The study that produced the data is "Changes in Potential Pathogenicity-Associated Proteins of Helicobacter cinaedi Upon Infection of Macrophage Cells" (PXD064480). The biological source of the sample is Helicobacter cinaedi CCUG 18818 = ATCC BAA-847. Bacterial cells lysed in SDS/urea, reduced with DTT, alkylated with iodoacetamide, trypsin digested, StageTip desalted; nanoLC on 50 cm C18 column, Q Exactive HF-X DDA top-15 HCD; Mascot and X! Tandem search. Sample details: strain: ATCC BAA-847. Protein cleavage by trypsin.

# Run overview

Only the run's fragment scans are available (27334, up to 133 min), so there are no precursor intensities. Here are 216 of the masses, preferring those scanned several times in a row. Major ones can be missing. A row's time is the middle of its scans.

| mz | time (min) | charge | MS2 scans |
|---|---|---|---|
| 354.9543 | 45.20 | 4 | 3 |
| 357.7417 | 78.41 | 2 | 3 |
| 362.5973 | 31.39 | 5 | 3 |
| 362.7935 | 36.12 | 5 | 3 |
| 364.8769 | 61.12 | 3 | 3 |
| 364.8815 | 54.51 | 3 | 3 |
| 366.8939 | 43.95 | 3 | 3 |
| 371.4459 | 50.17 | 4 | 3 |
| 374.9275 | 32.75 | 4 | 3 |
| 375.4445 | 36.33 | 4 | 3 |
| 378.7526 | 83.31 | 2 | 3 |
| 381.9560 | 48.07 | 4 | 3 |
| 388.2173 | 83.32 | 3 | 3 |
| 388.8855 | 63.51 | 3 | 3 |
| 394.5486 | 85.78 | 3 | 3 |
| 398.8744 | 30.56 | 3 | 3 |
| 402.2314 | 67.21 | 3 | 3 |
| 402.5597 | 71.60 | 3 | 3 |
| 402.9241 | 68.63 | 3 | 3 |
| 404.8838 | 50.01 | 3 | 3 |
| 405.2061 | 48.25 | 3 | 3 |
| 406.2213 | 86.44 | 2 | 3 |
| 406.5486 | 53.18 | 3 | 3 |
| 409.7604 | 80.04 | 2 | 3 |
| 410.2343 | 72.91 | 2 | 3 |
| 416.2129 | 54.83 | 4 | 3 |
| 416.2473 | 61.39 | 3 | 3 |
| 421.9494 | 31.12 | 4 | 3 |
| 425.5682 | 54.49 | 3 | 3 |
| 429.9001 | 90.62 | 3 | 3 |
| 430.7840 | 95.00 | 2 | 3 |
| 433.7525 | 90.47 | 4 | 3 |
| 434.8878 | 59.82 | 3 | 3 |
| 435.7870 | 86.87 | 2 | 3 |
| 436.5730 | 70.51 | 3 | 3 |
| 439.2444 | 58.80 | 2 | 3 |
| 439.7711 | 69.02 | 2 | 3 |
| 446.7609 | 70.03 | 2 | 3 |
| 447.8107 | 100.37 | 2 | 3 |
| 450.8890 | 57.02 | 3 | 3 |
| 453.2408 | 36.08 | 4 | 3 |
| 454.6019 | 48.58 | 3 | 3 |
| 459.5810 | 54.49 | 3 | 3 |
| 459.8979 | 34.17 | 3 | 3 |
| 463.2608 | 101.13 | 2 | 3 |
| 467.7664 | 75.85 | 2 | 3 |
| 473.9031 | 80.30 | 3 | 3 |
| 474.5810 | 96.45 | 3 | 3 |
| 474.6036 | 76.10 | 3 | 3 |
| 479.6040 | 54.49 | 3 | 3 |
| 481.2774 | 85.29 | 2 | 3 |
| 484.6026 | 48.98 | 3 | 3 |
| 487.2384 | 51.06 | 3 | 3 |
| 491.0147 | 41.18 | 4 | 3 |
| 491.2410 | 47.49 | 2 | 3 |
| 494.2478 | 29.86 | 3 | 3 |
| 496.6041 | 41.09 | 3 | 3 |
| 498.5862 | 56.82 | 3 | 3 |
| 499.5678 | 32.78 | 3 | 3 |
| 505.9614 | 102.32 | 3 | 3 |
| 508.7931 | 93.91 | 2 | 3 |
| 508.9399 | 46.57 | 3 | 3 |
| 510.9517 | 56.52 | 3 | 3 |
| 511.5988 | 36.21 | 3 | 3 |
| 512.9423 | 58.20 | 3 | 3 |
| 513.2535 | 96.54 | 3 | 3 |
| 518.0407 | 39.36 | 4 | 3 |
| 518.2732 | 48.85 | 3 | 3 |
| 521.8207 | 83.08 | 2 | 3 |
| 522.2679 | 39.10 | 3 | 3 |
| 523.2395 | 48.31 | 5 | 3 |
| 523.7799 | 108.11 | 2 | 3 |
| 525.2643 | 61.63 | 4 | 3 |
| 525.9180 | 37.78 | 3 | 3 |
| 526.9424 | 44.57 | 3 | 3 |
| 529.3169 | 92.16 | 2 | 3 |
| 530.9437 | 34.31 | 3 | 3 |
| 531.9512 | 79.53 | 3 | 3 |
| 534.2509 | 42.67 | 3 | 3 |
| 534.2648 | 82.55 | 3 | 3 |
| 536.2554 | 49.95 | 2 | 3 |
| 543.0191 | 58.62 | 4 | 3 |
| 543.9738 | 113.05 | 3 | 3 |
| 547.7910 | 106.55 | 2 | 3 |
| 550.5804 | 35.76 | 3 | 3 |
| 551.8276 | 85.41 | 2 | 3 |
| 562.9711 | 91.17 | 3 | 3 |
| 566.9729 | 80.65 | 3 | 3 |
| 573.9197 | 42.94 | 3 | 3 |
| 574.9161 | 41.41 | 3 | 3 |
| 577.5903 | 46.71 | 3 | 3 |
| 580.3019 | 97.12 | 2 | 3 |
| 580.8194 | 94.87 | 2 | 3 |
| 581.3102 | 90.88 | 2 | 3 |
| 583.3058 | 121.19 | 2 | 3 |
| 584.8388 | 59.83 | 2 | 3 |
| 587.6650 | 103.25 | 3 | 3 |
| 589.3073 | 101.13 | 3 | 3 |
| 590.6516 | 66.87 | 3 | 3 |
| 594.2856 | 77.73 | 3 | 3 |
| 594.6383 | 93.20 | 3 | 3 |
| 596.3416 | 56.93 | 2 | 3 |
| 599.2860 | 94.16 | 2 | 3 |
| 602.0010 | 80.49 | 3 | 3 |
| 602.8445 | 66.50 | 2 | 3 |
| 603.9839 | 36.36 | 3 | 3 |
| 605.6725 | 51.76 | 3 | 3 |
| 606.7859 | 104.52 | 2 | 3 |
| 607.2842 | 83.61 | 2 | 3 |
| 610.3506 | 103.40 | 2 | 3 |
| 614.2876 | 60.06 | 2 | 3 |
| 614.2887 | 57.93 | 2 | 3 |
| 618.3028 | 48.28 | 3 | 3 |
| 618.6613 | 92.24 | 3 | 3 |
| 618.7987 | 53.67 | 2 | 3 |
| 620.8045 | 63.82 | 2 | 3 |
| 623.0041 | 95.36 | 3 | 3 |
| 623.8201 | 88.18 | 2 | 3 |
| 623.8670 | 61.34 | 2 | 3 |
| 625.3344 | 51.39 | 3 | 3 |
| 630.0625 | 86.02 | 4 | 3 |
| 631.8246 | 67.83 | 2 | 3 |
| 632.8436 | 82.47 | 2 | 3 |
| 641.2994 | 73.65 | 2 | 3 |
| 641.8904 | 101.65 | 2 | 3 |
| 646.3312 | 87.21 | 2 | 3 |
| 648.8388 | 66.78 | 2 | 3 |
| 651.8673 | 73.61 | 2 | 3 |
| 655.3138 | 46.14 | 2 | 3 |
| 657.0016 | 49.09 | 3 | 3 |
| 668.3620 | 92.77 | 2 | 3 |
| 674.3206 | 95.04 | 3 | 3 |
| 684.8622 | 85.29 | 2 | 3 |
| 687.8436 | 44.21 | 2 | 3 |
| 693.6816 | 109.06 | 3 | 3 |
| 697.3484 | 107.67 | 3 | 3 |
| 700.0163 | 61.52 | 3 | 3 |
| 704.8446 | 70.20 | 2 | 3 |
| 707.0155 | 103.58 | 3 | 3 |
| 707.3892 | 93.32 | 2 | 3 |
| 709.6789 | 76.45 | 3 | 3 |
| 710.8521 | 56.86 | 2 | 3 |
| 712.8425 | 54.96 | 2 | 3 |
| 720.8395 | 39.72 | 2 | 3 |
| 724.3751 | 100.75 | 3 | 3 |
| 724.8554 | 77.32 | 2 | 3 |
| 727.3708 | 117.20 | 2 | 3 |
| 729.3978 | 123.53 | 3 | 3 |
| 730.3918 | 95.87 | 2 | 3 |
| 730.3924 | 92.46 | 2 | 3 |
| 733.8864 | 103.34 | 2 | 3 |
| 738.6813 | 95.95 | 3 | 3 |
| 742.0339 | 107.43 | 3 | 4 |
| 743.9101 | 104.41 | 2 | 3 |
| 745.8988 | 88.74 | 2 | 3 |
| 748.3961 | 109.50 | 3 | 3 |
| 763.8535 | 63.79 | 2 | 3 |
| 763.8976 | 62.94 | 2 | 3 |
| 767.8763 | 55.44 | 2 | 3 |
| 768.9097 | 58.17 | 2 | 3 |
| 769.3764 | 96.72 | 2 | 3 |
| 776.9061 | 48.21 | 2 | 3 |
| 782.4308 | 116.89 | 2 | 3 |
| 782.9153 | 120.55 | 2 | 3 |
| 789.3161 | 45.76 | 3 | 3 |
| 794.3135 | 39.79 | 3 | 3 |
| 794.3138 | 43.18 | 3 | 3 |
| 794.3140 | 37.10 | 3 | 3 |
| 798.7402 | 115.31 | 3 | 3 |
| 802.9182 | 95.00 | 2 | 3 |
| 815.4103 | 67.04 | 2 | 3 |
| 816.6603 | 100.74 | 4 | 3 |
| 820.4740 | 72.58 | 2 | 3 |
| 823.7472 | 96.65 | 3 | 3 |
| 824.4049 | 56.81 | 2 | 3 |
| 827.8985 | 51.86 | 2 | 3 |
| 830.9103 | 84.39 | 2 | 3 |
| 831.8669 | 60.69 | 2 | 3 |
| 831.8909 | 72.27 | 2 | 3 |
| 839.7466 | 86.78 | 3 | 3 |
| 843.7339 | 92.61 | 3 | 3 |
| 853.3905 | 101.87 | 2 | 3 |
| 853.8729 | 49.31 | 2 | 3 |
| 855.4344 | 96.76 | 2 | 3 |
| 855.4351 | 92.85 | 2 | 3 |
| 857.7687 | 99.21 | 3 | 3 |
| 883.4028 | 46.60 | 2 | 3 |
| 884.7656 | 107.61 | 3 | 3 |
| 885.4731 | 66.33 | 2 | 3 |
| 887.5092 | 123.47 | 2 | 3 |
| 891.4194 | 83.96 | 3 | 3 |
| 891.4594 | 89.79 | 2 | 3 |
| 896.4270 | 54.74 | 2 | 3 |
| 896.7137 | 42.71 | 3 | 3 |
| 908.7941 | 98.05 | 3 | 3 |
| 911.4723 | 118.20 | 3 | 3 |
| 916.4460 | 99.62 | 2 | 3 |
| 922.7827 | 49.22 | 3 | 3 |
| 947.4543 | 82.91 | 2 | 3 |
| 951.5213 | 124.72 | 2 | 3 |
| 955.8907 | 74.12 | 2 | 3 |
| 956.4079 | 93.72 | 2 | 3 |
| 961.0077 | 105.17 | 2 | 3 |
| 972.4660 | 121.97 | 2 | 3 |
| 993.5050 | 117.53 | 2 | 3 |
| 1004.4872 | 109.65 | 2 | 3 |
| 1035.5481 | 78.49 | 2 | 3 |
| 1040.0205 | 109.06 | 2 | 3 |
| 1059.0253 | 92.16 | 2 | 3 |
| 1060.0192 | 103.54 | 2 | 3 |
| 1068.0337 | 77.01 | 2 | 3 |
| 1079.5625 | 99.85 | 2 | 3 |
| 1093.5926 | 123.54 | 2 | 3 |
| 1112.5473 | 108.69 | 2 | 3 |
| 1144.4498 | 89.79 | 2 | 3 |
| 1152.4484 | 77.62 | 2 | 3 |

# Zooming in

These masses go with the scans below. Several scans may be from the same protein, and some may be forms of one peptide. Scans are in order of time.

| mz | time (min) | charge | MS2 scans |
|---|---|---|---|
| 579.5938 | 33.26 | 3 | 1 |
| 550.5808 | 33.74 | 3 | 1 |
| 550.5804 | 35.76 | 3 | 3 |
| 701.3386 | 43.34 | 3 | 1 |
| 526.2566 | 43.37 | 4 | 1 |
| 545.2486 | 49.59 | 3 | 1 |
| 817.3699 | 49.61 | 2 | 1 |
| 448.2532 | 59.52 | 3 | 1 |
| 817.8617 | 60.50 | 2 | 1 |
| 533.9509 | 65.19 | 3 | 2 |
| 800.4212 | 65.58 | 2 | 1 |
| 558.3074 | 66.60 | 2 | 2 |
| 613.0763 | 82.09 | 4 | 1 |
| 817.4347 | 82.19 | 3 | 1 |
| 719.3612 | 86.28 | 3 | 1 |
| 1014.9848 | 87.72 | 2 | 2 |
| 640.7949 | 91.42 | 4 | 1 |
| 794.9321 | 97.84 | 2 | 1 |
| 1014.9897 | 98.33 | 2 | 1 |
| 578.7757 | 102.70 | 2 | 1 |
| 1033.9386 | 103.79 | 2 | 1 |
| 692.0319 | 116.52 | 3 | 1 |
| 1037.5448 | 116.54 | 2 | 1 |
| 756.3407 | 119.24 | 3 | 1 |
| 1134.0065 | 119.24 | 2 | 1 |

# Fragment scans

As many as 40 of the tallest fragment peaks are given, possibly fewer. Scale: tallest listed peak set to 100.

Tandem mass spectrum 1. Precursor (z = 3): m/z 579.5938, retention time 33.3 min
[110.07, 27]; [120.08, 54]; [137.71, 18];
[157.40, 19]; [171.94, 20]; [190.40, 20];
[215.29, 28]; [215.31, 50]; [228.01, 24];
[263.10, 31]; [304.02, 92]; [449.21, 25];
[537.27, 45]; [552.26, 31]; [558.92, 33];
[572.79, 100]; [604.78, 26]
Peptide candidates:
1) FDEHASESM[+15.9949]ENLRR (prob. 60%)
Source protein: MotA/TolQ/ExbB proton channel domain-containing protein (HCBAA847_1200, A0AAI8MNA7), if the peptide is right
Marked peaks: Imm-H (110.07); Imm-F (120.08); b2 (263.10); y11(3+) (449.21); y10-CH4SO(2+) (572.79); y10(2+) (604.78)

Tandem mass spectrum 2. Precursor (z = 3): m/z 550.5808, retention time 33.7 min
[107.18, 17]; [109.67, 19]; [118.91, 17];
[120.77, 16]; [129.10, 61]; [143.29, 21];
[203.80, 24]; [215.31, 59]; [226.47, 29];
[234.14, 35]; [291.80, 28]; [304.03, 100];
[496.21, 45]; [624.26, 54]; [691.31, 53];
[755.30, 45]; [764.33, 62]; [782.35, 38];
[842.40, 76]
Peptide candidates:
1) LNSHNESIMQDM[+15.9949]SK (prob. 90%)
Source protein: MotA/TolQ/ExbB proton channel domain-containing protein (HCBAA847_1200, A0AAI8MNA7)
Marked peaks: y1-H2O (129.10); y2 (234.14); y4 (496.21); y5 (624.26); y6-CH4SO (691.31); y6 (755.30); b7-H2O (764.33)

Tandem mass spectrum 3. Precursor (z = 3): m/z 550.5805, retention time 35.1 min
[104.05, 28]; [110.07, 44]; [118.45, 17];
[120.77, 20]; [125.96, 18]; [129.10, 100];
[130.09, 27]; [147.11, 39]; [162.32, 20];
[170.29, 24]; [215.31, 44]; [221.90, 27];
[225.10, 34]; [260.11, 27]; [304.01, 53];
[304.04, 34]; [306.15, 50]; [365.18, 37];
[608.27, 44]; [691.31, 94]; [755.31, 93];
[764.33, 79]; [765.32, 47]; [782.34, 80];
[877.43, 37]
Peptide candidates:
1) LNSHNESIM[+15.9949]QDMSK (prob. 90%)
Source protein: MotA/TolQ/ExbB proton channel domain-containing protein (HCBAA847_1200, A0AAI8MNA7)
Marked peaks: Imm-M (104.05); Imm-H (110.07); y1-H2O (129.10); y1-NH3 (130.09); y1 (147.11); int(SH) (225.10); y3 (365.18); y5 (608.27); y6-CH4SO (691.31); y6 (755.31); b7-H2O (764.33); b7-NH3 (765.32); b7 (782.34)

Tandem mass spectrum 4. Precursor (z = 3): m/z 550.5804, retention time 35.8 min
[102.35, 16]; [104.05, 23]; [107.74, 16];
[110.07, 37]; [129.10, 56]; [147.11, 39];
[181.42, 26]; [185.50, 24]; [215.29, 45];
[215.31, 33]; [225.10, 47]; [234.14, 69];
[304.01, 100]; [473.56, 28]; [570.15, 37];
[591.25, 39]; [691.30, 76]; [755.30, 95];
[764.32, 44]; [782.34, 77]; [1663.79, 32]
Same precursor as scan 3. The peaks in common include that scan's b7, y1 and y6.
Peptide candidates:
1) LNSHNESIM[+15.9949]QDMSK (prob. 80%)
2) LNSHNESIMQDM[+15.9949]SK (prob. 10%)
Localization is not certain.
Source protein: MotA/TolQ/ExbB proton channel domain-containing protein (HCBAA847_1200, A0AAI8MNA7)
Marked peaks (top candidate): Imm-M (104.05); Imm-H (110.07); y1-H2O (129.10); y1 (147.11); int(SH) (225.10); y2 (234.14); y5-NH3 (591.25); y6-CH4SO (691.30); y6 (755.30); b7-H2O (764.32); b7 (782.34)

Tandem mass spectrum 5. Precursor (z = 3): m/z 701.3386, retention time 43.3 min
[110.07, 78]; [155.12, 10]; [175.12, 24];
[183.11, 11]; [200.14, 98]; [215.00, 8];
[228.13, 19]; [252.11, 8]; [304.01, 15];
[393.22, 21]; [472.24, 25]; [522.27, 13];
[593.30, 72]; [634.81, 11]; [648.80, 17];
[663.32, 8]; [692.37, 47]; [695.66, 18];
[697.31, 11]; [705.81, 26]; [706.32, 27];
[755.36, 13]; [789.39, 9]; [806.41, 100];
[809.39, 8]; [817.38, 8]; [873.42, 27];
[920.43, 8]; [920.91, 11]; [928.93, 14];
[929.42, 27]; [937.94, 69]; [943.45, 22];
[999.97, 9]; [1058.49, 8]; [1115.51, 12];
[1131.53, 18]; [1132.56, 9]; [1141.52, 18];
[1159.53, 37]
Peptide candidates:
1) NIEQNRESSTHNVAEFAR (prob. 99%)
Source protein: MotA/TolQ/ExbB proton channel domain-containing protein (HCBAA847_1200, A0AAI8MNA7)
Marked peaks: Imm-H (110.07); y1 (175.12); a2 (200.14); b2 (228.13); int(HN) (252.11); y3 (393.22); y8(2+) (472.24); y4 (522.27); y5 (593.30); b11(2+) (648.80); y6 (692.37); parent-NH3(3+) (695.66); b12-NH3(2+) (697.31); b12(2+) (705.81); b12(2+) 13C (706.32); b13(2+) (755.36); y7-NH3 (789.39); y7 (806.41); y14(2+) (809.39); y15(2+) (873.42); b16(2+) (928.93); y16-NH3(2+) (929.42); y16(2+) (937.94); b9 (1058.49); b10-H2O (1141.52); b10 (1159.53)

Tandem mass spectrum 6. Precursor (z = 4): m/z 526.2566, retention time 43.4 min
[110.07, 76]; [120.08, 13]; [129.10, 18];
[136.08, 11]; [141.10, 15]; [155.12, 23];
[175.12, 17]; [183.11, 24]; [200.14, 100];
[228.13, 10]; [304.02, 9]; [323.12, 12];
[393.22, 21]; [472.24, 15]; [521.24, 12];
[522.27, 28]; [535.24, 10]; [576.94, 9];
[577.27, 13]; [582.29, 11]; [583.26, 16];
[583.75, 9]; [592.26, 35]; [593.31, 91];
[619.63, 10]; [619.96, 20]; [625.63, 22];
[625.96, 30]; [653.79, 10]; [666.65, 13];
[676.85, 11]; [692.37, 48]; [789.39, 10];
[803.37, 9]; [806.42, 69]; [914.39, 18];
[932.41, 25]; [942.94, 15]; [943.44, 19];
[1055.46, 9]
Same neutral mass as scan 5, at another charge and at about the same time. Shared peaks include that scan's b2, y1, y3, y4, y5, y6, y7 and y8(2+).
Peptide candidates:
1) NIEQNRESSTHNVAEFAR (prob. 99%)
Source protein: MotA/TolQ/ExbB proton channel domain-containing protein (HCBAA847_1200, A0AAI8MNA7)
Marked peaks: Imm-H (110.07); Imm-F (120.08); y1 (175.12); a2 (200.14); b2 (228.13); y3 (393.22); y8(2+) (472.24); b9-NH3(2+) (521.24); y4 (522.27); y5 (593.31); b16(3+) (619.63); b16(3+) 13C (619.96); y16(3+) (625.63); y16(3+) 13C (625.96); y6 (692.37); y7-NH3 (789.39); y7 (806.42)

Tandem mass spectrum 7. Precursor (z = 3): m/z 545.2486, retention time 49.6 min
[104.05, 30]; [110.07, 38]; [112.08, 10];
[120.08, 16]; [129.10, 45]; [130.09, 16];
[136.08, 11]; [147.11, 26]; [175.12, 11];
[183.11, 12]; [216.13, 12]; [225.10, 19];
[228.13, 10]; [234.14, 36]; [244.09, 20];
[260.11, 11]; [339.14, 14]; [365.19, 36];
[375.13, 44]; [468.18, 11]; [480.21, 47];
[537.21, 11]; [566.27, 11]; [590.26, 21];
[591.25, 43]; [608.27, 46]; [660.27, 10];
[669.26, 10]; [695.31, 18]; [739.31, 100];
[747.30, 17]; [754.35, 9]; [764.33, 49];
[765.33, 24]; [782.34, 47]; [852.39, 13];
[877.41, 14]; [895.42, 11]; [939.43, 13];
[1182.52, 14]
Against scan 3, the neutral mass is about 16.00 Da lighter. The peaks in common include that scan's b7, y1, y3 and y5. Moved by the same mass: that scan's y6 to 739.31.
Peptide candidates:
1) LNSHNESIMQDMSK (prob. 99%)
Source protein: MotA/TolQ/ExbB proton channel domain-containing protein (HCBAA847_1200, A0AAI8MNA7)
Marked peaks: Imm-M (104.05); Imm-H (110.07); y1-H2O (129.10); y1-NH3 (130.09); y1 (147.11); y2-H2O (216.13); int(SH) (225.10); b2 (228.13); y2 (234.14); int(NE) (244.09); int(MQ) (260.11); int(NSH) (339.14); y3 (365.19); int(MQD) (375.13); int(SHNE) (468.18); y4 (480.21); b5 (566.27); y5-H2O (590.26); y5-NH3 (591.25); y5 (608.27); b6 (695.31); y6 (739.31); a7 (754.35); b7-H2O (764.33); b7 (782.34); y7 (852.39); b8-H2O (877.41); y8 (939.43); y10 (1182.52)

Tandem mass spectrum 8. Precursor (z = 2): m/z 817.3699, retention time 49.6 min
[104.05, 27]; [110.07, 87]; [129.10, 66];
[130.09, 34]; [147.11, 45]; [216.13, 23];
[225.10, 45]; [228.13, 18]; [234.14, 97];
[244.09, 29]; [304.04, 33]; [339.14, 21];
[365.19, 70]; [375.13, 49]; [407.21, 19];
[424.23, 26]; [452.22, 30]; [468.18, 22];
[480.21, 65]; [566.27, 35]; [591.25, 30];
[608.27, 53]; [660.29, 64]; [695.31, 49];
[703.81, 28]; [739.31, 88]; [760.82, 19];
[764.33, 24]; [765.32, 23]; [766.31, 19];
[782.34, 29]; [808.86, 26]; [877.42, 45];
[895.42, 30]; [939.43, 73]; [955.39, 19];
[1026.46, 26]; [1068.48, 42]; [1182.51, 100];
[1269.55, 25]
Same neutral mass as scan 7, in a different charge state and at about the same time. Shared peaks include that scan's y1, y2, y3, y4, y5, y6, y8 and y10.
Peptide candidates:
1) LNSHNESIMQDMSK (prob. 99%)
Source protein: MotA/TolQ/ExbB proton channel domain-containing protein (HCBAA847_1200, A0AAI8MNA7)
Marked peaks: Imm-M (104.05); Imm-H (110.07); y1-H2O (129.10); y1-NH3 (130.09); y1 (147.11); y2-H2O (216.13); int(SH) (225.10); b2 (228.13); y2 (234.14); int(NE) (244.09); int(NSH) (339.14); y3 (365.19); int(MQD) (375.13); a4 (424.23); b4 (452.22); int(SHNE) (468.18); y4 (480.21); b5 (566.27); y5-NH3 (591.25); y5 (608.27); y11(2+) (660.29); b6 (695.31); y12(2+) (703.81); y6 (739.31); y13(2+) (760.82); b7-H2O (764.33); b7-NH3 (765.32); b7 (782.34); parent-NH3(2+) (808.86); b8-H2O (877.42); b8 (895.42); y8 (939.43); b9 (1026.46); y9 (1068.48); y10 (1182.51); b11 (1269.55)

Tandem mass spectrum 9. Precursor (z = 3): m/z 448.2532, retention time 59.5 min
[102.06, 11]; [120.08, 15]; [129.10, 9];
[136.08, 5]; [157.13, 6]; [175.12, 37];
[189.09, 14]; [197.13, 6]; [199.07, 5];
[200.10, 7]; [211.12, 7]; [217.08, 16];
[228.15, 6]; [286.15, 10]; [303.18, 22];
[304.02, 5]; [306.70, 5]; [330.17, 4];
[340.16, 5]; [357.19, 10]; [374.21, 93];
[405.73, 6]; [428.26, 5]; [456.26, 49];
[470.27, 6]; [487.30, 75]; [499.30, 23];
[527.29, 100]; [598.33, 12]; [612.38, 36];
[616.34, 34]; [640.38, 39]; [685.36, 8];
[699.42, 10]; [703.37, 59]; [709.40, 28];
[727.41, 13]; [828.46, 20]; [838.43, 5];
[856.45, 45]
Peptide candidates:
1) ARVEALSELAQR (prob. 99%)
Source protein: MotA/TolQ/ExbB proton channel domain-containing protein (HCBAA847_1200, A0AAI8MNA7)
Marked peaks: Imm-E (102.06); y1 (175.12); int(SE-CO) (189.09); int(SE-H2O) (199.07); int(AQ) (200.10); b2-NH3 (211.12); int(SE) (217.08); b2 (228.15); y2-NH3 (286.15); y2 (303.18); int(LSE) (330.17); y3-NH3 (357.19); y3 (374.21); a4 (428.26); b4 (456.26); y4-NH3 (470.27); y4 (487.30); a5 (499.30); b5 (527.29); y5-H2O (598.33); a6 (612.38); y5 (616.34); b6 (640.38); y6-H2O (685.36); a7 (699.42); y6 (703.37); b7-H2O (709.40); b7 (727.41); a8 (828.46); b8 (856.45)

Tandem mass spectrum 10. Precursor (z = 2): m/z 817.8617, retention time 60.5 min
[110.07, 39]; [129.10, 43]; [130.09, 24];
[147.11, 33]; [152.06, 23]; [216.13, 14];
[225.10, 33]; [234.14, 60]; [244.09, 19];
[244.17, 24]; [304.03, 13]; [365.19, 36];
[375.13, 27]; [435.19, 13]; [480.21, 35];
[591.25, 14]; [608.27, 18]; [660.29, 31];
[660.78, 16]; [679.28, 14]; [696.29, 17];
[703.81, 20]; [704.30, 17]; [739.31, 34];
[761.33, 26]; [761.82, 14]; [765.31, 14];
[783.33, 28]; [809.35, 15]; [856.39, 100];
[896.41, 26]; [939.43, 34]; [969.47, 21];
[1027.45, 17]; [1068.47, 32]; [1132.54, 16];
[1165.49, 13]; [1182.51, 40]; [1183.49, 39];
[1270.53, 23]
Compared with scan 8, the neutral mass is about 0.98 Da heavier. Recurring here: scan 8's y4, y5, y6, y8, y9, y10, y11(2+) and y12(2+). Moved by the same mass: scan 8's b6 to 696.29, b7 to 783.33, b8 to 896.41, b9 to 1027.45, b11 to 1270.53.
Peptide candidates:
1) LN[+0.9840]SHNESIMQDMSK (prob. 95%)
Source protein: MotA/TolQ/ExbB proton channel domain-containing protein (HCBAA847_1200, A0AAI8MNA7)
Marked peaks: Imm-H (110.07); y1-H2O (129.10); y1-NH3 (130.09); y1 (147.11); y2-H2O (216.13); int(SH) (225.10); y2 (234.14); int(NE) (244.09); y3 (365.19); int(MQD) (375.13); b4-H2O (435.19); y4 (480.21); y5-NH3 (591.25); y5 (608.27); y11(2+) (660.29); b6-NH3 (679.28); b6 (696.29); y12(2+) (703.81); y6 (739.31); y13(2+) (761.33); b7-H2O (765.31); b7 (783.33); parent-NH3(2+) (809.35); b8 (896.41); y8 (939.43); b9 (1027.45); y9 (1068.47); y10-NH3 (1165.49); y10 (1182.51); b11 (1270.53)

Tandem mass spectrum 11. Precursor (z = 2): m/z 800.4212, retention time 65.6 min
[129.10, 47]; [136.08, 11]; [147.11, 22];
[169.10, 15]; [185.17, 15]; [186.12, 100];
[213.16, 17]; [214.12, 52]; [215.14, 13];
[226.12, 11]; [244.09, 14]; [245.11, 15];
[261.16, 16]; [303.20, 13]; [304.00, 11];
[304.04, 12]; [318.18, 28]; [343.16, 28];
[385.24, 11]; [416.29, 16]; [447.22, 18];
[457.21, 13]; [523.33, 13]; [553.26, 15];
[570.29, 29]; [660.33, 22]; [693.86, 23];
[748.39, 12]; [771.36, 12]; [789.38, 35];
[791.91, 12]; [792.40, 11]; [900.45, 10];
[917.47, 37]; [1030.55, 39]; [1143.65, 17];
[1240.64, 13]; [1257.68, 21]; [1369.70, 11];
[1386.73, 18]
Peptide candidates:
1) NVENLLKENVEGNK (prob. 99%)
Source protein: MotA/TolQ/ExbB proton channel domain-containing protein (HCBAA847_1200, A0AAI8MNA7)
Marked peaks: y1-H2O (129.10); y1 (147.11); a2 (186.12); b2 (214.12); int(EN) (244.09); y2 (261.16); y3 (318.18); b3 (343.16); y4 (447.22); b4 (457.21); b5-NH3 (553.26); b5 (570.29); y6 (660.33); y12(2+) (693.86); y7-H2O (771.36); y7 (789.38); parent-NH3(2+) (791.91); y8-NH3 (900.45); y8 (917.47); y9 (1030.55); y10 (1143.65); y11-NH3 (1240.64); y11 (1257.68); y12-NH3 (1369.70); y12 (1386.73)

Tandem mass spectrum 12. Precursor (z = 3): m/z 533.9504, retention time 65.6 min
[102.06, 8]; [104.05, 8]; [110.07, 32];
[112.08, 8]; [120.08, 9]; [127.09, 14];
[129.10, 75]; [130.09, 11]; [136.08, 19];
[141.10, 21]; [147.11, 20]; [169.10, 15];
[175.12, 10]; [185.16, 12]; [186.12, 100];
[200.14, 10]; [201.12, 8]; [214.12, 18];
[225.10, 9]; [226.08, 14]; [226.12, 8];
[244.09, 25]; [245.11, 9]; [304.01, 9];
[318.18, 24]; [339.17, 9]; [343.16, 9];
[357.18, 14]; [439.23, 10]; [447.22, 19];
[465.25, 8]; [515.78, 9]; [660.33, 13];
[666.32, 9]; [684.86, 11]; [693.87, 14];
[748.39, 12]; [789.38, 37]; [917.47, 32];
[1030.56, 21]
The same neutral mass as scan 11, at another charge and at about the same time. The peaks in common include that scan's y1, y3, y4, y6, y7, y8, y9 and y12(2+).
Peptide candidates:
1) NVENLLKENVEGNK (prob. 99%)
Source protein: MotA/TolQ/ExbB proton channel domain-containing protein (HCBAA847_1200, A0AAI8MNA7)
Marked peaks: Imm-E (102.06); y1-H2O (129.10); y1-NH3 (130.09); y1 (147.11); a2 (186.12); b2 (214.12); int(EN-H2O) (226.08); int(EN) (244.09); y3 (318.18); int(ENL-H2O) (339.17); b3 (343.16); int(ENL) (357.18); y4 (447.22); y9(2+) (515.78); y6 (660.33); y12-H2O(2+) (684.86); y12(2+) (693.87); y7 (789.38); y8 (917.47); y9 (1030.56)

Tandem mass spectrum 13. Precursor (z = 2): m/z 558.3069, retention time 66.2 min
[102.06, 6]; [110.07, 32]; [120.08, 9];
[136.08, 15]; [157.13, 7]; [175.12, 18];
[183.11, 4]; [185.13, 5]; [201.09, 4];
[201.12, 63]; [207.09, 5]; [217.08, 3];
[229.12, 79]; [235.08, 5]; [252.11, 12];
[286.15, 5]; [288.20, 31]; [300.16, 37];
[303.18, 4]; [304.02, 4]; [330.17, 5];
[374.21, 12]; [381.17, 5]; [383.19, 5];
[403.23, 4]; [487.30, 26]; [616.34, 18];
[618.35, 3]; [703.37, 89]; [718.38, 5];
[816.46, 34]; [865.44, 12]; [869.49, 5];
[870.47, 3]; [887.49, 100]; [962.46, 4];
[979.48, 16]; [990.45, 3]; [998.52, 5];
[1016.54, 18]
Against scan 9, the neutral mass is about 227.14 Da lighter. Recurring here: that scan's y1, y2, y3, y4, y5 and y6. Moved by the same mass: scan 9's b4 to 229.12 (b2 here), b5 to 300.16 (b3 here).
Peptide candidates:
1) VEALSELAQR (prob. 99%)
Source protein: MotA/TolQ/ExbB proton channel domain-containing protein (HCBAA847_1200, A0AAI8MNA7)
Marked peaks: Imm-E (102.06); int(AL-CO) (157.13); y1 (175.12); int(AL) (185.13); int(EA) (201.09); a2 (201.12); int(SE) (217.08); b2 (229.12); y2-NH3 (286.15); b3 (300.16); y2 (303.18); int(LSE) (330.17); y3 (374.21); y4 (487.30); y5 (616.34); y6 (703.37); y7 (816.46); y8-H2O (869.49); y8-NH3 (870.47); y8 (887.49); y9-H2O (998.52); y9 (1016.54)

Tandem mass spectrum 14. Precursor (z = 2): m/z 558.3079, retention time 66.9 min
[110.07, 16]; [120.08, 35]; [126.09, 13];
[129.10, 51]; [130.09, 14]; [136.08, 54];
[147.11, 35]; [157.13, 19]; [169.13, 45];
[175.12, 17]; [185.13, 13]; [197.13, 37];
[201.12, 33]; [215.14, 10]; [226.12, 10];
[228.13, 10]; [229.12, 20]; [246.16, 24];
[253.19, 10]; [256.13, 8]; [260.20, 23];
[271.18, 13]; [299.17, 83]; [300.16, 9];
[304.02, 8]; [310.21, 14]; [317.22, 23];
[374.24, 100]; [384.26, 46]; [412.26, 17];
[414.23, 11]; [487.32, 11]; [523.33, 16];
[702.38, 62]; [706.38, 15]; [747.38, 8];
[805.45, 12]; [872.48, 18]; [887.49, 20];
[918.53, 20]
Same precursor as scan 13. Shared peaks include that scan's b2, b3, y1 and y8.
Peptide candidates:
1) VEALSELAQR (prob. 90%)
Source protein: MotA/TolQ/ExbB proton channel domain-containing protein (HCBAA847_1200, A0AAI8MNA7)
Marked peaks: y1 (175.12); a2 (201.12); b2 (229.12); b3 (300.16); y8 (887.49)

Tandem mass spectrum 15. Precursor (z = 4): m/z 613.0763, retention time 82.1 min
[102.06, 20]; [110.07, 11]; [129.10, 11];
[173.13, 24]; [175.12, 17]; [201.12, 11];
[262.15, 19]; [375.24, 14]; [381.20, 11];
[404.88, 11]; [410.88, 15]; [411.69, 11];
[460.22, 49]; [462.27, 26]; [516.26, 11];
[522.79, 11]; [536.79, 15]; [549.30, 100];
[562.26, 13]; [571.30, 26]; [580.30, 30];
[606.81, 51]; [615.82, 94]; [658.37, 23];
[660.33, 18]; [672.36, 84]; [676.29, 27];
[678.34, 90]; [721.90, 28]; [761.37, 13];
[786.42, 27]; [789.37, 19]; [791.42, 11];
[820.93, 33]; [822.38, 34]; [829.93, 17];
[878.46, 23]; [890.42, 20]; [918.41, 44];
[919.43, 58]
Peptide candidates:
1) LREHIATNHSAIVESLESSLSR (prob. 99%)
Source protein: MotA/TolQ/ExbB proton channel domain-containing protein (HCBAA847_1200, A0AAI8MNA7)
Marked peaks: Imm-E (102.06); Imm-H (110.07); int(SL-CO) (173.13); y1 (175.12); int(SL) (201.12); y2 (262.15); y3 (375.24); b11(3+) (410.88); y4 (462.27); b9(2+) (536.79); y5 (549.30); b10-H2O(2+) (571.30); b10(2+) (580.30); b11-H2O(2+) (606.81); b11(2+) (615.82); y6-H2O (660.33); b12(2+) (672.36); y6 (678.34); b13(2+) (721.90); b14(2+) (786.42); b15-H2O(2+) (820.93); b15(2+) (829.93); y8 (878.46)

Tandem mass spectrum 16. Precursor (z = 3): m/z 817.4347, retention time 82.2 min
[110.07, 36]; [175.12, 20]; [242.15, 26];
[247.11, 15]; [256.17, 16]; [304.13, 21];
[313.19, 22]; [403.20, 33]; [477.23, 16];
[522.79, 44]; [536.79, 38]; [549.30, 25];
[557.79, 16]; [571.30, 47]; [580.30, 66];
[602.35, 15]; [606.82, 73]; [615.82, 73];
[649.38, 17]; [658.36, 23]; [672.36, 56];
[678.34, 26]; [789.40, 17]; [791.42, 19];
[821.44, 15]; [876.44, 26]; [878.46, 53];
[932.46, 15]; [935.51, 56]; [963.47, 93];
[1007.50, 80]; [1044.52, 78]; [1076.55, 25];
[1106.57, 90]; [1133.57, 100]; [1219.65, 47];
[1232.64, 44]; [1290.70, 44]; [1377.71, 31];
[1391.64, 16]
Peptide candidates:
1) LREHIATNHSAIVESLESSLSR via the M+1 peak (prob. 99%)
Source protein: MotA/TolQ/ExbB proton channel domain-containing protein (HCBAA847_1200, A0AAI8MNA7)
Marked peaks: Imm-H (110.07); y1 (175.12); b9(2+) (536.79); y5 (549.30); b10-H2O(2+) (571.30); b10(2+) (580.30); b11-H2O(2+) (606.82); b11(2+) (615.82); b5 (649.38); b12(2+) (672.36); y6 (678.34); y7 (791.42); y8 (878.46); b8 (935.51); y9 (1007.50); y10 (1106.57); y11 (1219.65); y12 (1290.70); y13 (1377.71)

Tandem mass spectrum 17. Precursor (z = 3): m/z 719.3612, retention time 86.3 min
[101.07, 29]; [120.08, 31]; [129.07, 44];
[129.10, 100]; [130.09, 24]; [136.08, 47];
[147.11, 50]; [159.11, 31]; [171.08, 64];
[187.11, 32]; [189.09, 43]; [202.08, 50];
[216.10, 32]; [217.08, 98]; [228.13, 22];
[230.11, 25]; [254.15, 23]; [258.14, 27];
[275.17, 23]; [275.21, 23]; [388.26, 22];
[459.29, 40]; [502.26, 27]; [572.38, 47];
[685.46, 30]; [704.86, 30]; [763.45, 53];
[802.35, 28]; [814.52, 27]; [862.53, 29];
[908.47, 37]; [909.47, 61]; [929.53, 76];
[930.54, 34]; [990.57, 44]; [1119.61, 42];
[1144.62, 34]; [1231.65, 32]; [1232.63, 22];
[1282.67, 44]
Peptide candidates:
1) TDSNLNTQYEQVNNFLKK (prob. 90%)
Source protein: MotA/TolQ/ExbB proton channel domain-containing protein (HCBAA847_1200, A0AAI8MNA7)
Marked peaks: Imm-Q (101.07); Imm-F (120.08); y1-H2O (129.10); y1-NH3 (130.09); Imm-Y (136.08); y1 (147.11); a2 (189.09); b2 (217.08); y2 (275.21); y6 (763.45); y8 (990.57); y9 (1119.61); y10 (1282.67)

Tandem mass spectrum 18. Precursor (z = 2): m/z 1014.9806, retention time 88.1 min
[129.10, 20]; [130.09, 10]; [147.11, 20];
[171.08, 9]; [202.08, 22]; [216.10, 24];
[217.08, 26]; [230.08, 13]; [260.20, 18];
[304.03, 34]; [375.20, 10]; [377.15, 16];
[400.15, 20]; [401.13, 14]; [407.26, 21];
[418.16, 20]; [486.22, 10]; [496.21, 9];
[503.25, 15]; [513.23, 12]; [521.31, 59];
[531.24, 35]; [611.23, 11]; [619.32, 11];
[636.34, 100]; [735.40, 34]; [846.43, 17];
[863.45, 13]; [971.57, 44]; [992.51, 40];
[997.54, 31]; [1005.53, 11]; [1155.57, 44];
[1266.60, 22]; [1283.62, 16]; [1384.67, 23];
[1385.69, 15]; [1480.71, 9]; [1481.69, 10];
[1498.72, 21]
Compared with scan 17, the neutral mass is about 127.12 Da lighter. Recurring here: that scan's b2 and y1. Shifted by that mass: that scan's y6 to 636.34 (y5 here), y9 to 992.51 (y8 here), y10 to 1155.57 (y9 here).
Peptide candidates:
1) TDSNLNTQYEQVN[+0.9840]NFLK (prob. 90%)
2) TDSNLNTQYEQVNN[+0.9840]FLK (prob. 10%)
Localization is not certain.
Source protein: MotA/TolQ/ExbB proton channel domain-containing protein (HCBAA847_1200, A0AAI8MNA7)
Marked peaks (top candidate): y1-H2O (129.10); y1-NH3 (130.09); y1 (147.11); int(SN) (202.08); int(NT) (216.10); b2 (217.08); int(N[+0.9840]N) (230.08); y2 (260.20); int(NFL) (375.20); int(N[+0.9840]NF) (377.15); b4-H2O (400.15); b4-NH3 (401.13); y3 (407.26); b4 (418.16); a5 (503.25); b5-H2O (513.23); y4 (521.31); b5 (531.24); y5 (636.34); y6 (735.40); y8 (992.51); y9 (1155.57); y10-NH3 (1266.60); y10 (1283.62); y11 (1384.67); y12-H2O (1480.71); y12-NH3 (1481.69); y12 (1498.72)

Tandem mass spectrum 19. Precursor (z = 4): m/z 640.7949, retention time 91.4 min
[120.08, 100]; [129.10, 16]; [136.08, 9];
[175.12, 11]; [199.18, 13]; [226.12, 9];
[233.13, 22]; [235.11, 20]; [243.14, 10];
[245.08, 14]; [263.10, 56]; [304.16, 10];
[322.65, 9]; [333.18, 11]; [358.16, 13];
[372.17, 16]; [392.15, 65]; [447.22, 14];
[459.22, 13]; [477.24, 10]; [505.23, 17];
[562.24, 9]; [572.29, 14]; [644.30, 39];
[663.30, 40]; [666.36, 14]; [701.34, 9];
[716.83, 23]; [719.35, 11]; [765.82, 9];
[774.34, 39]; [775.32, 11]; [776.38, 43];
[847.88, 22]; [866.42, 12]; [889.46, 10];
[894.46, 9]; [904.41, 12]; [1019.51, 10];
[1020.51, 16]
Peptide candidates: none found

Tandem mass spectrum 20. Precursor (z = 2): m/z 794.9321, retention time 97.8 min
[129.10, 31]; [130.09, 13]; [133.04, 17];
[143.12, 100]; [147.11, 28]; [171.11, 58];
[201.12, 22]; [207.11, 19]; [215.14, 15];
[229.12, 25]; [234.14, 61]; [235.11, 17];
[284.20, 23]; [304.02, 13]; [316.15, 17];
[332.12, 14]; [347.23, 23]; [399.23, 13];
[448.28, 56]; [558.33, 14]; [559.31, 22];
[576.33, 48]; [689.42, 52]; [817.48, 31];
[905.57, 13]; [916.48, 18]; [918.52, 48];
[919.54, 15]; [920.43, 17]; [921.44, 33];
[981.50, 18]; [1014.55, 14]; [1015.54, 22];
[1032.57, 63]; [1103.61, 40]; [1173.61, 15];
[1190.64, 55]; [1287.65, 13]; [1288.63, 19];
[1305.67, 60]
Peptide candidates:
1) GLLDSANTQLQTLSK (prob. 99%)
Source protein: MotA/TolQ/ExbB proton channel domain-containing protein (HCBAA847_1200, A0AAI8MNA7)
Marked peaks: y1-H2O (129.10); y1-NH3 (130.09); a2 (143.12); y1 (147.11); b2 (171.11); int(LS) (201.12); int(TL) (215.14); int(LD) (229.12); y2 (234.14); b3 (284.20); int(LDS) (316.15); y3 (347.23); b4 (399.23); y4 (448.28); y5-H2O (558.33); y5-NH3 (559.31); y5 (576.33); y6 (689.42); y7 (817.48); y8 (918.52); y9-H2O (1014.55); y9-NH3 (1015.54); y9 (1032.57); y10 (1103.61); y11-NH3 (1173.61); y11 (1190.64); y12-H2O (1287.65); y12-NH3 (1288.63); y12 (1305.67)

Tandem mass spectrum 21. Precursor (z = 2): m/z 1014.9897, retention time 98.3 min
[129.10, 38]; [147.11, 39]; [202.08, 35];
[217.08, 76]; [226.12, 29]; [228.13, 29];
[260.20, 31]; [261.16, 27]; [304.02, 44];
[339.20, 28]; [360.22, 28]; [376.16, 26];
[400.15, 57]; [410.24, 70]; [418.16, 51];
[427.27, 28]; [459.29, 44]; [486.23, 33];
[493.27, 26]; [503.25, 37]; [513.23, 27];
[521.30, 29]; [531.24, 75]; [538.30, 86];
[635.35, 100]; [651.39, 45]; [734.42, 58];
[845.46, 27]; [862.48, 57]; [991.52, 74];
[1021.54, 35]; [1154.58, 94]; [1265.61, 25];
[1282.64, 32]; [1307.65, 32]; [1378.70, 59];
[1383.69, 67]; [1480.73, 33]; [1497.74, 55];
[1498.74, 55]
Peptide candidates:
1) TDSNLNTQYEQVNNFLK via the M+1 peak (prob. 99%)
Source protein: MotA/TolQ/ExbB proton channel domain-containing protein (HCBAA847_1200, A0AAI8MNA7)
Marked peaks: y1-H2O (129.10); y1 (147.11); int(SN) (202.08); b2 (217.08); int(NL) (228.13); y2 (260.20); int(NNF) (376.16); b4-H2O (400.15); b4 (418.16); a5 (503.25); b5-H2O (513.23); y4 (521.30); b5 (531.24); y5 (635.35); y6 (734.42); y7-NH3 (845.46); y7 (862.48); y8 (991.52); y9 (1154.58); y10-NH3 (1265.61); y10 (1282.64); y11 (1383.69); y12-NH3 (1480.73); y12 (1497.74); y12 13C (1498.74)

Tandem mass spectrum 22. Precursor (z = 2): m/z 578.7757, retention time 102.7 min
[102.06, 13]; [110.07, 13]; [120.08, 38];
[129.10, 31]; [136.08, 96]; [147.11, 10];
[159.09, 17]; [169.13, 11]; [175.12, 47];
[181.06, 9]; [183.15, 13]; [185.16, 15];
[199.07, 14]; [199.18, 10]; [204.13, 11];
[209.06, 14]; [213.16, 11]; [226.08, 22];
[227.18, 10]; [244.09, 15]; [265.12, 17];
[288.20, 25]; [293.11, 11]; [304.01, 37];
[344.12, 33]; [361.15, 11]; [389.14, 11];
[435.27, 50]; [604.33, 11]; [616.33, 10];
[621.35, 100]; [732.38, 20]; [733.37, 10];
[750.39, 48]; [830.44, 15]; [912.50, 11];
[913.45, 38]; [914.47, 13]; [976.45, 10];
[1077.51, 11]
Peptide candidates:
1) ENYEWFLR (prob. 99%)
Source protein: MotA/TolQ/ExbB proton channel domain-containing protein (HCBAA847_1200, A0AAI8MNA7)
Marked peaks: a1 (102.06); Imm-F (120.08); Imm-Y (136.08); Imm-W (159.09); y1 (175.12); b2-H2O (226.08); b2 (244.09); int(YE-CO) (265.12); y2 (288.20); int(YE) (293.11); b3-H2O (389.14); y3 (435.27); y4-NH3 (604.33); y4 (621.35); y5-H2O (732.38); y5-NH3 (733.37); y5 (750.39); y6 (913.45)

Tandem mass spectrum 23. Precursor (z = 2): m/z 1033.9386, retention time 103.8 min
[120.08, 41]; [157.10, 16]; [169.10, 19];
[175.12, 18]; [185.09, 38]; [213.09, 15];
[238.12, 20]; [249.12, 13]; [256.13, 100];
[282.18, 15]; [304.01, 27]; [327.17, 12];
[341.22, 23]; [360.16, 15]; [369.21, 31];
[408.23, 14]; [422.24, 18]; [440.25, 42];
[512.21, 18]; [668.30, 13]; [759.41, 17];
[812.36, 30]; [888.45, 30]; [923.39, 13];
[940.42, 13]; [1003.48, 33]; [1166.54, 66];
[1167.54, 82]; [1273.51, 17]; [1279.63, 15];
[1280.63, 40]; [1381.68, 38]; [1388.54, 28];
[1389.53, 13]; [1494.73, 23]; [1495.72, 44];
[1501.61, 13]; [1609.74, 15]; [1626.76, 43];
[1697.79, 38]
Peptide candidates:
1) ETFTSLDDSMQGSMENFK (prob. 90%)
Source protein: MotA/TolQ/ExbB proton channel domain-containing protein (HCBAA847_1200, A0AAI8MNA7)
Marked peaks: Imm-F (120.08); b2-H2O (213.09); b3-H2O (360.16); y3 (408.23); y5 (668.30); y7 (812.36); y8-NH3 (923.39); y8 (940.42); y11 (1273.51); y12 (1388.54); y13 (1501.61)
Probable co-eluting peptide: SPALAMNTIYDETNAANLR, charge 2, m/z 1033.01; its peaks: y1 (175.12); b2 (185.09); b3 (256.13); b4 (369.21); b5 (440.25); y7 (759.41); y8 (888.45); y9 (1003.48); y10 (1166.54); y11 (1279.63)

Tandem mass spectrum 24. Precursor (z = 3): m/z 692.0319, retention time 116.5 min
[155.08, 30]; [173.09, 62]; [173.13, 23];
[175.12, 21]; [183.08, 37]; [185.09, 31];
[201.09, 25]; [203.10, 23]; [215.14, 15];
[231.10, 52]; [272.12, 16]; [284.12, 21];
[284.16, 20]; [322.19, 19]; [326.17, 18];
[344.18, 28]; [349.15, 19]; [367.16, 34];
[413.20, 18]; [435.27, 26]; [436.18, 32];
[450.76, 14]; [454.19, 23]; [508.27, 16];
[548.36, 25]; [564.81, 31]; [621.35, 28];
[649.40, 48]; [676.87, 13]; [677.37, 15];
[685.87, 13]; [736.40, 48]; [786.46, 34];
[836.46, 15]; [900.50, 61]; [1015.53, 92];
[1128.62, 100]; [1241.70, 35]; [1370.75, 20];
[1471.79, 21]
Peptide candidates:
1) EATTSLTEILDNHTLLFR (prob. 99%)
Source protein: MotA/TolQ/ExbB proton channel domain-containing protein (HCBAA847_1200, A0AAI8MNA7)
Marked peaks: a2 (173.09); y1 (175.12); b2-H2O (183.08); int(TT-H2O) (185.09); b2 (201.09); int(TT) (203.10); int(LT) (215.14); int(TE) (231.10); b3-H2O (284.12); y2 (322.19); int(LTE-H2O) (326.17); int(LTE) (344.18); y3 (435.27); y7(2+) (450.76); y8(2+) (508.27); y4 (548.36); y9(2+) (564.81); y10(2+) (621.35); y5 (649.40); y11-H2O(2+) (676.87); y11-H2O(2+) 13C (677.37); y11(2+) (685.87); y12(2+) (736.40); y6 (786.46); y14(2+) (836.46); y7 (900.50); y8 (1015.53); y9 (1128.62); y10 (1241.70); y11 (1370.75); y12 (1471.79)

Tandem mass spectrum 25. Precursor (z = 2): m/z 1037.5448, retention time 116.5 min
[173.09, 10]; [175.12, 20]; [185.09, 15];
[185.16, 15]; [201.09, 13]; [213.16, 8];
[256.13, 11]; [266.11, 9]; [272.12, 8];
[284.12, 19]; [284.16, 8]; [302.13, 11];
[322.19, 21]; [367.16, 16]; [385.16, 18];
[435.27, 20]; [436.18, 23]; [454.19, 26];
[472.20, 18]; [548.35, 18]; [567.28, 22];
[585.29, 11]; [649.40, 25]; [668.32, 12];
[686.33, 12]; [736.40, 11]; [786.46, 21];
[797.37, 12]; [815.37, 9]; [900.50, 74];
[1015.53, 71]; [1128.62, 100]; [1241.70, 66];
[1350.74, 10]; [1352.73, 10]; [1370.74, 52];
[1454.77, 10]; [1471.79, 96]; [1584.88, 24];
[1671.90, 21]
Same neutral mass as scan 24, in a different charge state and at about the same time. Recurring here: that scan's y6, y7, y8, y9, y10, y11, y12 and y12(2+).
Peptide candidates:
1) EATTSLTEILDNHTLLFR (prob. 99%)
Source protein: MotA/TolQ/ExbB proton channel domain-containing protein (HCBAA847_1200, A0AAI8MNA7)
Marked peaks: a2 (173.09); y1 (175.12); b2 (201.09); b3-H2O (284.12); b3 (302.13); y2 (322.19); y3 (435.27); b5-H2O (472.20); y4 (548.35); b6-H2O (585.29); y5 (649.40); b7-H2O (686.33); y12(2+) (736.40); y6 (786.46); b8-H2O (815.37); y7 (900.50); y8 (1015.53); y9 (1128.62); y10 (1241.70); y11-H2O (1352.73); y11 (1370.74); y12-NH3 (1454.77); y12 (1471.79); y13 (1584.88); y14 (1671.90)

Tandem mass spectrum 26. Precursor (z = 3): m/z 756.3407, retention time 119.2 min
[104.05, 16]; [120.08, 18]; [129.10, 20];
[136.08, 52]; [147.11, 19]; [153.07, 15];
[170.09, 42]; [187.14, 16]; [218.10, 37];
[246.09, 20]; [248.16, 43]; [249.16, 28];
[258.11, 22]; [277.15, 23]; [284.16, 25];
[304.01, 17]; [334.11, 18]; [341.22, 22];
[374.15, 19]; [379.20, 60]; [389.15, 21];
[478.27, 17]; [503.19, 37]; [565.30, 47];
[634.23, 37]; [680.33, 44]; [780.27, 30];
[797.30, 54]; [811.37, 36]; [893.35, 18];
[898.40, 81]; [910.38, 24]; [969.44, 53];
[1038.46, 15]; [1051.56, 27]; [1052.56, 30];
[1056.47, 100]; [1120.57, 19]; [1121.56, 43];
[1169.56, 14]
Peptide candidates:
1) NMQEMYLSTLSASMDSVMTK (prob. 99%)
Source protein: MotA/TolQ/ExbB proton channel domain-containing protein (HCBAA847_1200, A0AAI8MNA7)
Marked peaks: Imm-M (104.05); y1-H2O (129.10); Imm-Y (136.08); y1 (147.11); a2 (218.10); b2 (246.09); y2 (248.16); int(YL-CO) (249.16); int(QE) (258.11); int(YL) (277.15); int(SMD) (334.11); b3 (374.15); y3 (379.20); int(MQE) (389.15); y4 (478.27); b4 (503.19); y5 (565.30); b5 (634.23); y6 (680.33); b6-NH3 (780.27); b6 (797.30); y7 (811.37); b7-NH3 (893.35); y8 (898.40); b7 (910.38); y9 (969.44); y10-H2O (1038.46); y10 (1056.47); y11 (1169.56)

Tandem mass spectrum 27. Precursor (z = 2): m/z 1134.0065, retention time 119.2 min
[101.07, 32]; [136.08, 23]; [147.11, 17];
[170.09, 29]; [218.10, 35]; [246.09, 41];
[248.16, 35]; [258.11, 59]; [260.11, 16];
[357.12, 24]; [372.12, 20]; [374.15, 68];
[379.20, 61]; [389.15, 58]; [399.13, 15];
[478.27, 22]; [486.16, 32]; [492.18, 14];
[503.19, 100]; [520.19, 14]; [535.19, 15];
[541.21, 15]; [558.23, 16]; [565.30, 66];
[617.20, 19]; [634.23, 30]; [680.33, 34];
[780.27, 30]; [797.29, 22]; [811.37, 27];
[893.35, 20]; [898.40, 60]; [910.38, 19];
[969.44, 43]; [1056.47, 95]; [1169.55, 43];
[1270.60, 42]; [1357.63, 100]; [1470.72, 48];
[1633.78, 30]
The same neutral mass as scan 26, at another charge and at about the same time. Recurring here: that scan's y4, y5, y6, y7, y8, y9, y10 and y11.
Peptide candidates:
1) NMQEMYLSTLSASMDSVMTK (prob. 99%)
Source protein: MotA/TolQ/ExbB proton channel domain-containing protein (HCBAA847_1200, A0AAI8MNA7)
Marked peaks: Imm-Q (101.07); Imm-Y (136.08); y1 (147.11); a2 (218.10); b2 (246.09); y2 (248.16); int(QE) (258.11); int(MQ) (260.11); b3-NH3 (357.12); b3 (374.15); y3 (379.20); int(MQE) (389.15); y4 (478.27); b4-NH3 (486.16); b4 (503.19); y5 (565.30); b5-NH3 (617.20); b5 (634.23); y6 (680.33); b6-NH3 (780.27); b6 (797.29); y7 (811.37); b7-NH3 (893.35); y8 (898.40); b7 (910.38); y9 (969.44); y10 (1056.47); y11 (1169.55); y12 (1270.60); y13 (1357.63); y14 (1470.72); y15 (1633.78)

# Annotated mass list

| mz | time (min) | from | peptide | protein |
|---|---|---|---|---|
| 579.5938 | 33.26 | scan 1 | FDEHASESM[+15.9949]ENLRR (uncertain) | MotA/TolQ/ExbB proton channel domain-containing protein (A0AAI8MNA7), if the peptide is right |
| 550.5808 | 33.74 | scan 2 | LNSHNESIMQDM[+15.9949]SK | MotA/TolQ/ExbB proton channel domain-containing protein (A0AAI8MNA7) |
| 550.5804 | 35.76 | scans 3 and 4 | LNSHNESIM[+15.9949]QDMSK | MotA/TolQ/ExbB proton channel domain-containing protein (A0AAI8MNA7) |
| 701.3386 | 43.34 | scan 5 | NIEQNRESSTHNVAEFAR | MotA/TolQ/ExbB proton channel domain-containing protein (A0AAI8MNA7) |
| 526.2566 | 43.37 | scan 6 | NIEQNRESSTHNVAEFAR | MotA/TolQ/ExbB proton channel domain-containing protein (A0AAI8MNA7) |
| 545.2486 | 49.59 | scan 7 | LNSHNESIMQDMSK | MotA/TolQ/ExbB proton channel domain-containing protein (A0AAI8MNA7) |
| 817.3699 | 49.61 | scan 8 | LNSHNESIMQDMSK | MotA/TolQ/ExbB proton channel domain-containing protein (A0AAI8MNA7) |
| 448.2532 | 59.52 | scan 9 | ARVEALSELAQR | MotA/TolQ/ExbB proton channel domain-containing protein (A0AAI8MNA7) |
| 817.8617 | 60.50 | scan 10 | LN[+0.9840]SHNESIMQDMSK | MotA/TolQ/ExbB proton channel domain-containing protein (A0AAI8MNA7) |
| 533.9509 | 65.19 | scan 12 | NVENLLKENVEGNK | MotA/TolQ/ExbB proton channel domain-containing protein (A0AAI8MNA7) |
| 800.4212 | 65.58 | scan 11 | NVENLLKENVEGNK | MotA/TolQ/ExbB proton channel domain-containing protein (A0AAI8MNA7) |
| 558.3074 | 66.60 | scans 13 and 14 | VEALSELAQR | MotA/TolQ/ExbB proton channel domain-containing protein (A0AAI8MNA7) |
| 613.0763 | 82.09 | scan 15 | LREHIATNHSAIVESLESSLSR | MotA/TolQ/ExbB proton channel domain-containing protein (A0AAI8MNA7) |
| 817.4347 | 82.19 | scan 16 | LREHIATNHSAIVESLESSLSR via the M+1 peak | MotA/TolQ/ExbB proton channel domain-containing protein (A0AAI8MNA7) |
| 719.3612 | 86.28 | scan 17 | TDSNLNTQYEQVNNFLKK | MotA/TolQ/ExbB proton channel domain-containing protein (A0AAI8MNA7) |
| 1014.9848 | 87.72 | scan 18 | TDSNLNTQYEQVN[+0.9840]NFLK (site uncertain) | MotA/TolQ/ExbB proton channel domain-containing protein (A0AAI8MNA7) |
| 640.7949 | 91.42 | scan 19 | not assigned | - |
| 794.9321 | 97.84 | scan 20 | GLLDSANTQLQTLSK | MotA/TolQ/ExbB proton channel domain-containing protein (A0AAI8MNA7) |
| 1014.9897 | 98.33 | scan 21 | TDSNLNTQYEQVNNFLK via the M+1 peak | MotA/TolQ/ExbB proton channel domain-containing protein (A0AAI8MNA7) |
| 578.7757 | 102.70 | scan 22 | ENYEWFLR | MotA/TolQ/ExbB proton channel domain-containing protein (A0AAI8MNA7) |
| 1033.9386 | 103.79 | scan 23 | ETFTSLDDSMQGSMENFK | MotA/TolQ/ExbB proton channel domain-containing protein (A0AAI8MNA7) |
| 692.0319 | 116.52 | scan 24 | EATTSLTEILDNHTLLFR | MotA/TolQ/ExbB proton channel domain-containing protein (A0AAI8MNA7) |
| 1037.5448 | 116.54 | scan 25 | EATTSLTEILDNHTLLFR | MotA/TolQ/ExbB proton channel domain-containing protein (A0AAI8MNA7) |
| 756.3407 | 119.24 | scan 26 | NMQEMYLSTLSASMDSVMTK | MotA/TolQ/ExbB proton channel domain-containing protein (A0AAI8MNA7) |
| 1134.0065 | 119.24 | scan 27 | NMQEMYLSTLSASMDSVMTK | MotA/TolQ/ExbB proton channel domain-containing protein (A0AAI8MNA7) |

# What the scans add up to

- Scans 2, 3, 4, 5, 6, 7, 8, 9, 10, 11, 12, 13, 14, 15, 16, 17, 18, 20, 21, 22, 23, 24, 25, 26 and 27: 13 peptides of MotA/TolQ/ExbB proton channel domain-containing protein (HCBAA847_1200, A0AAI8MNA7). These scans cover residues 362-379, 395-409, 414-467, 471-490, 497-526, 588-601 and 609-634 of its 644 residues. Scan 1 may belong here too.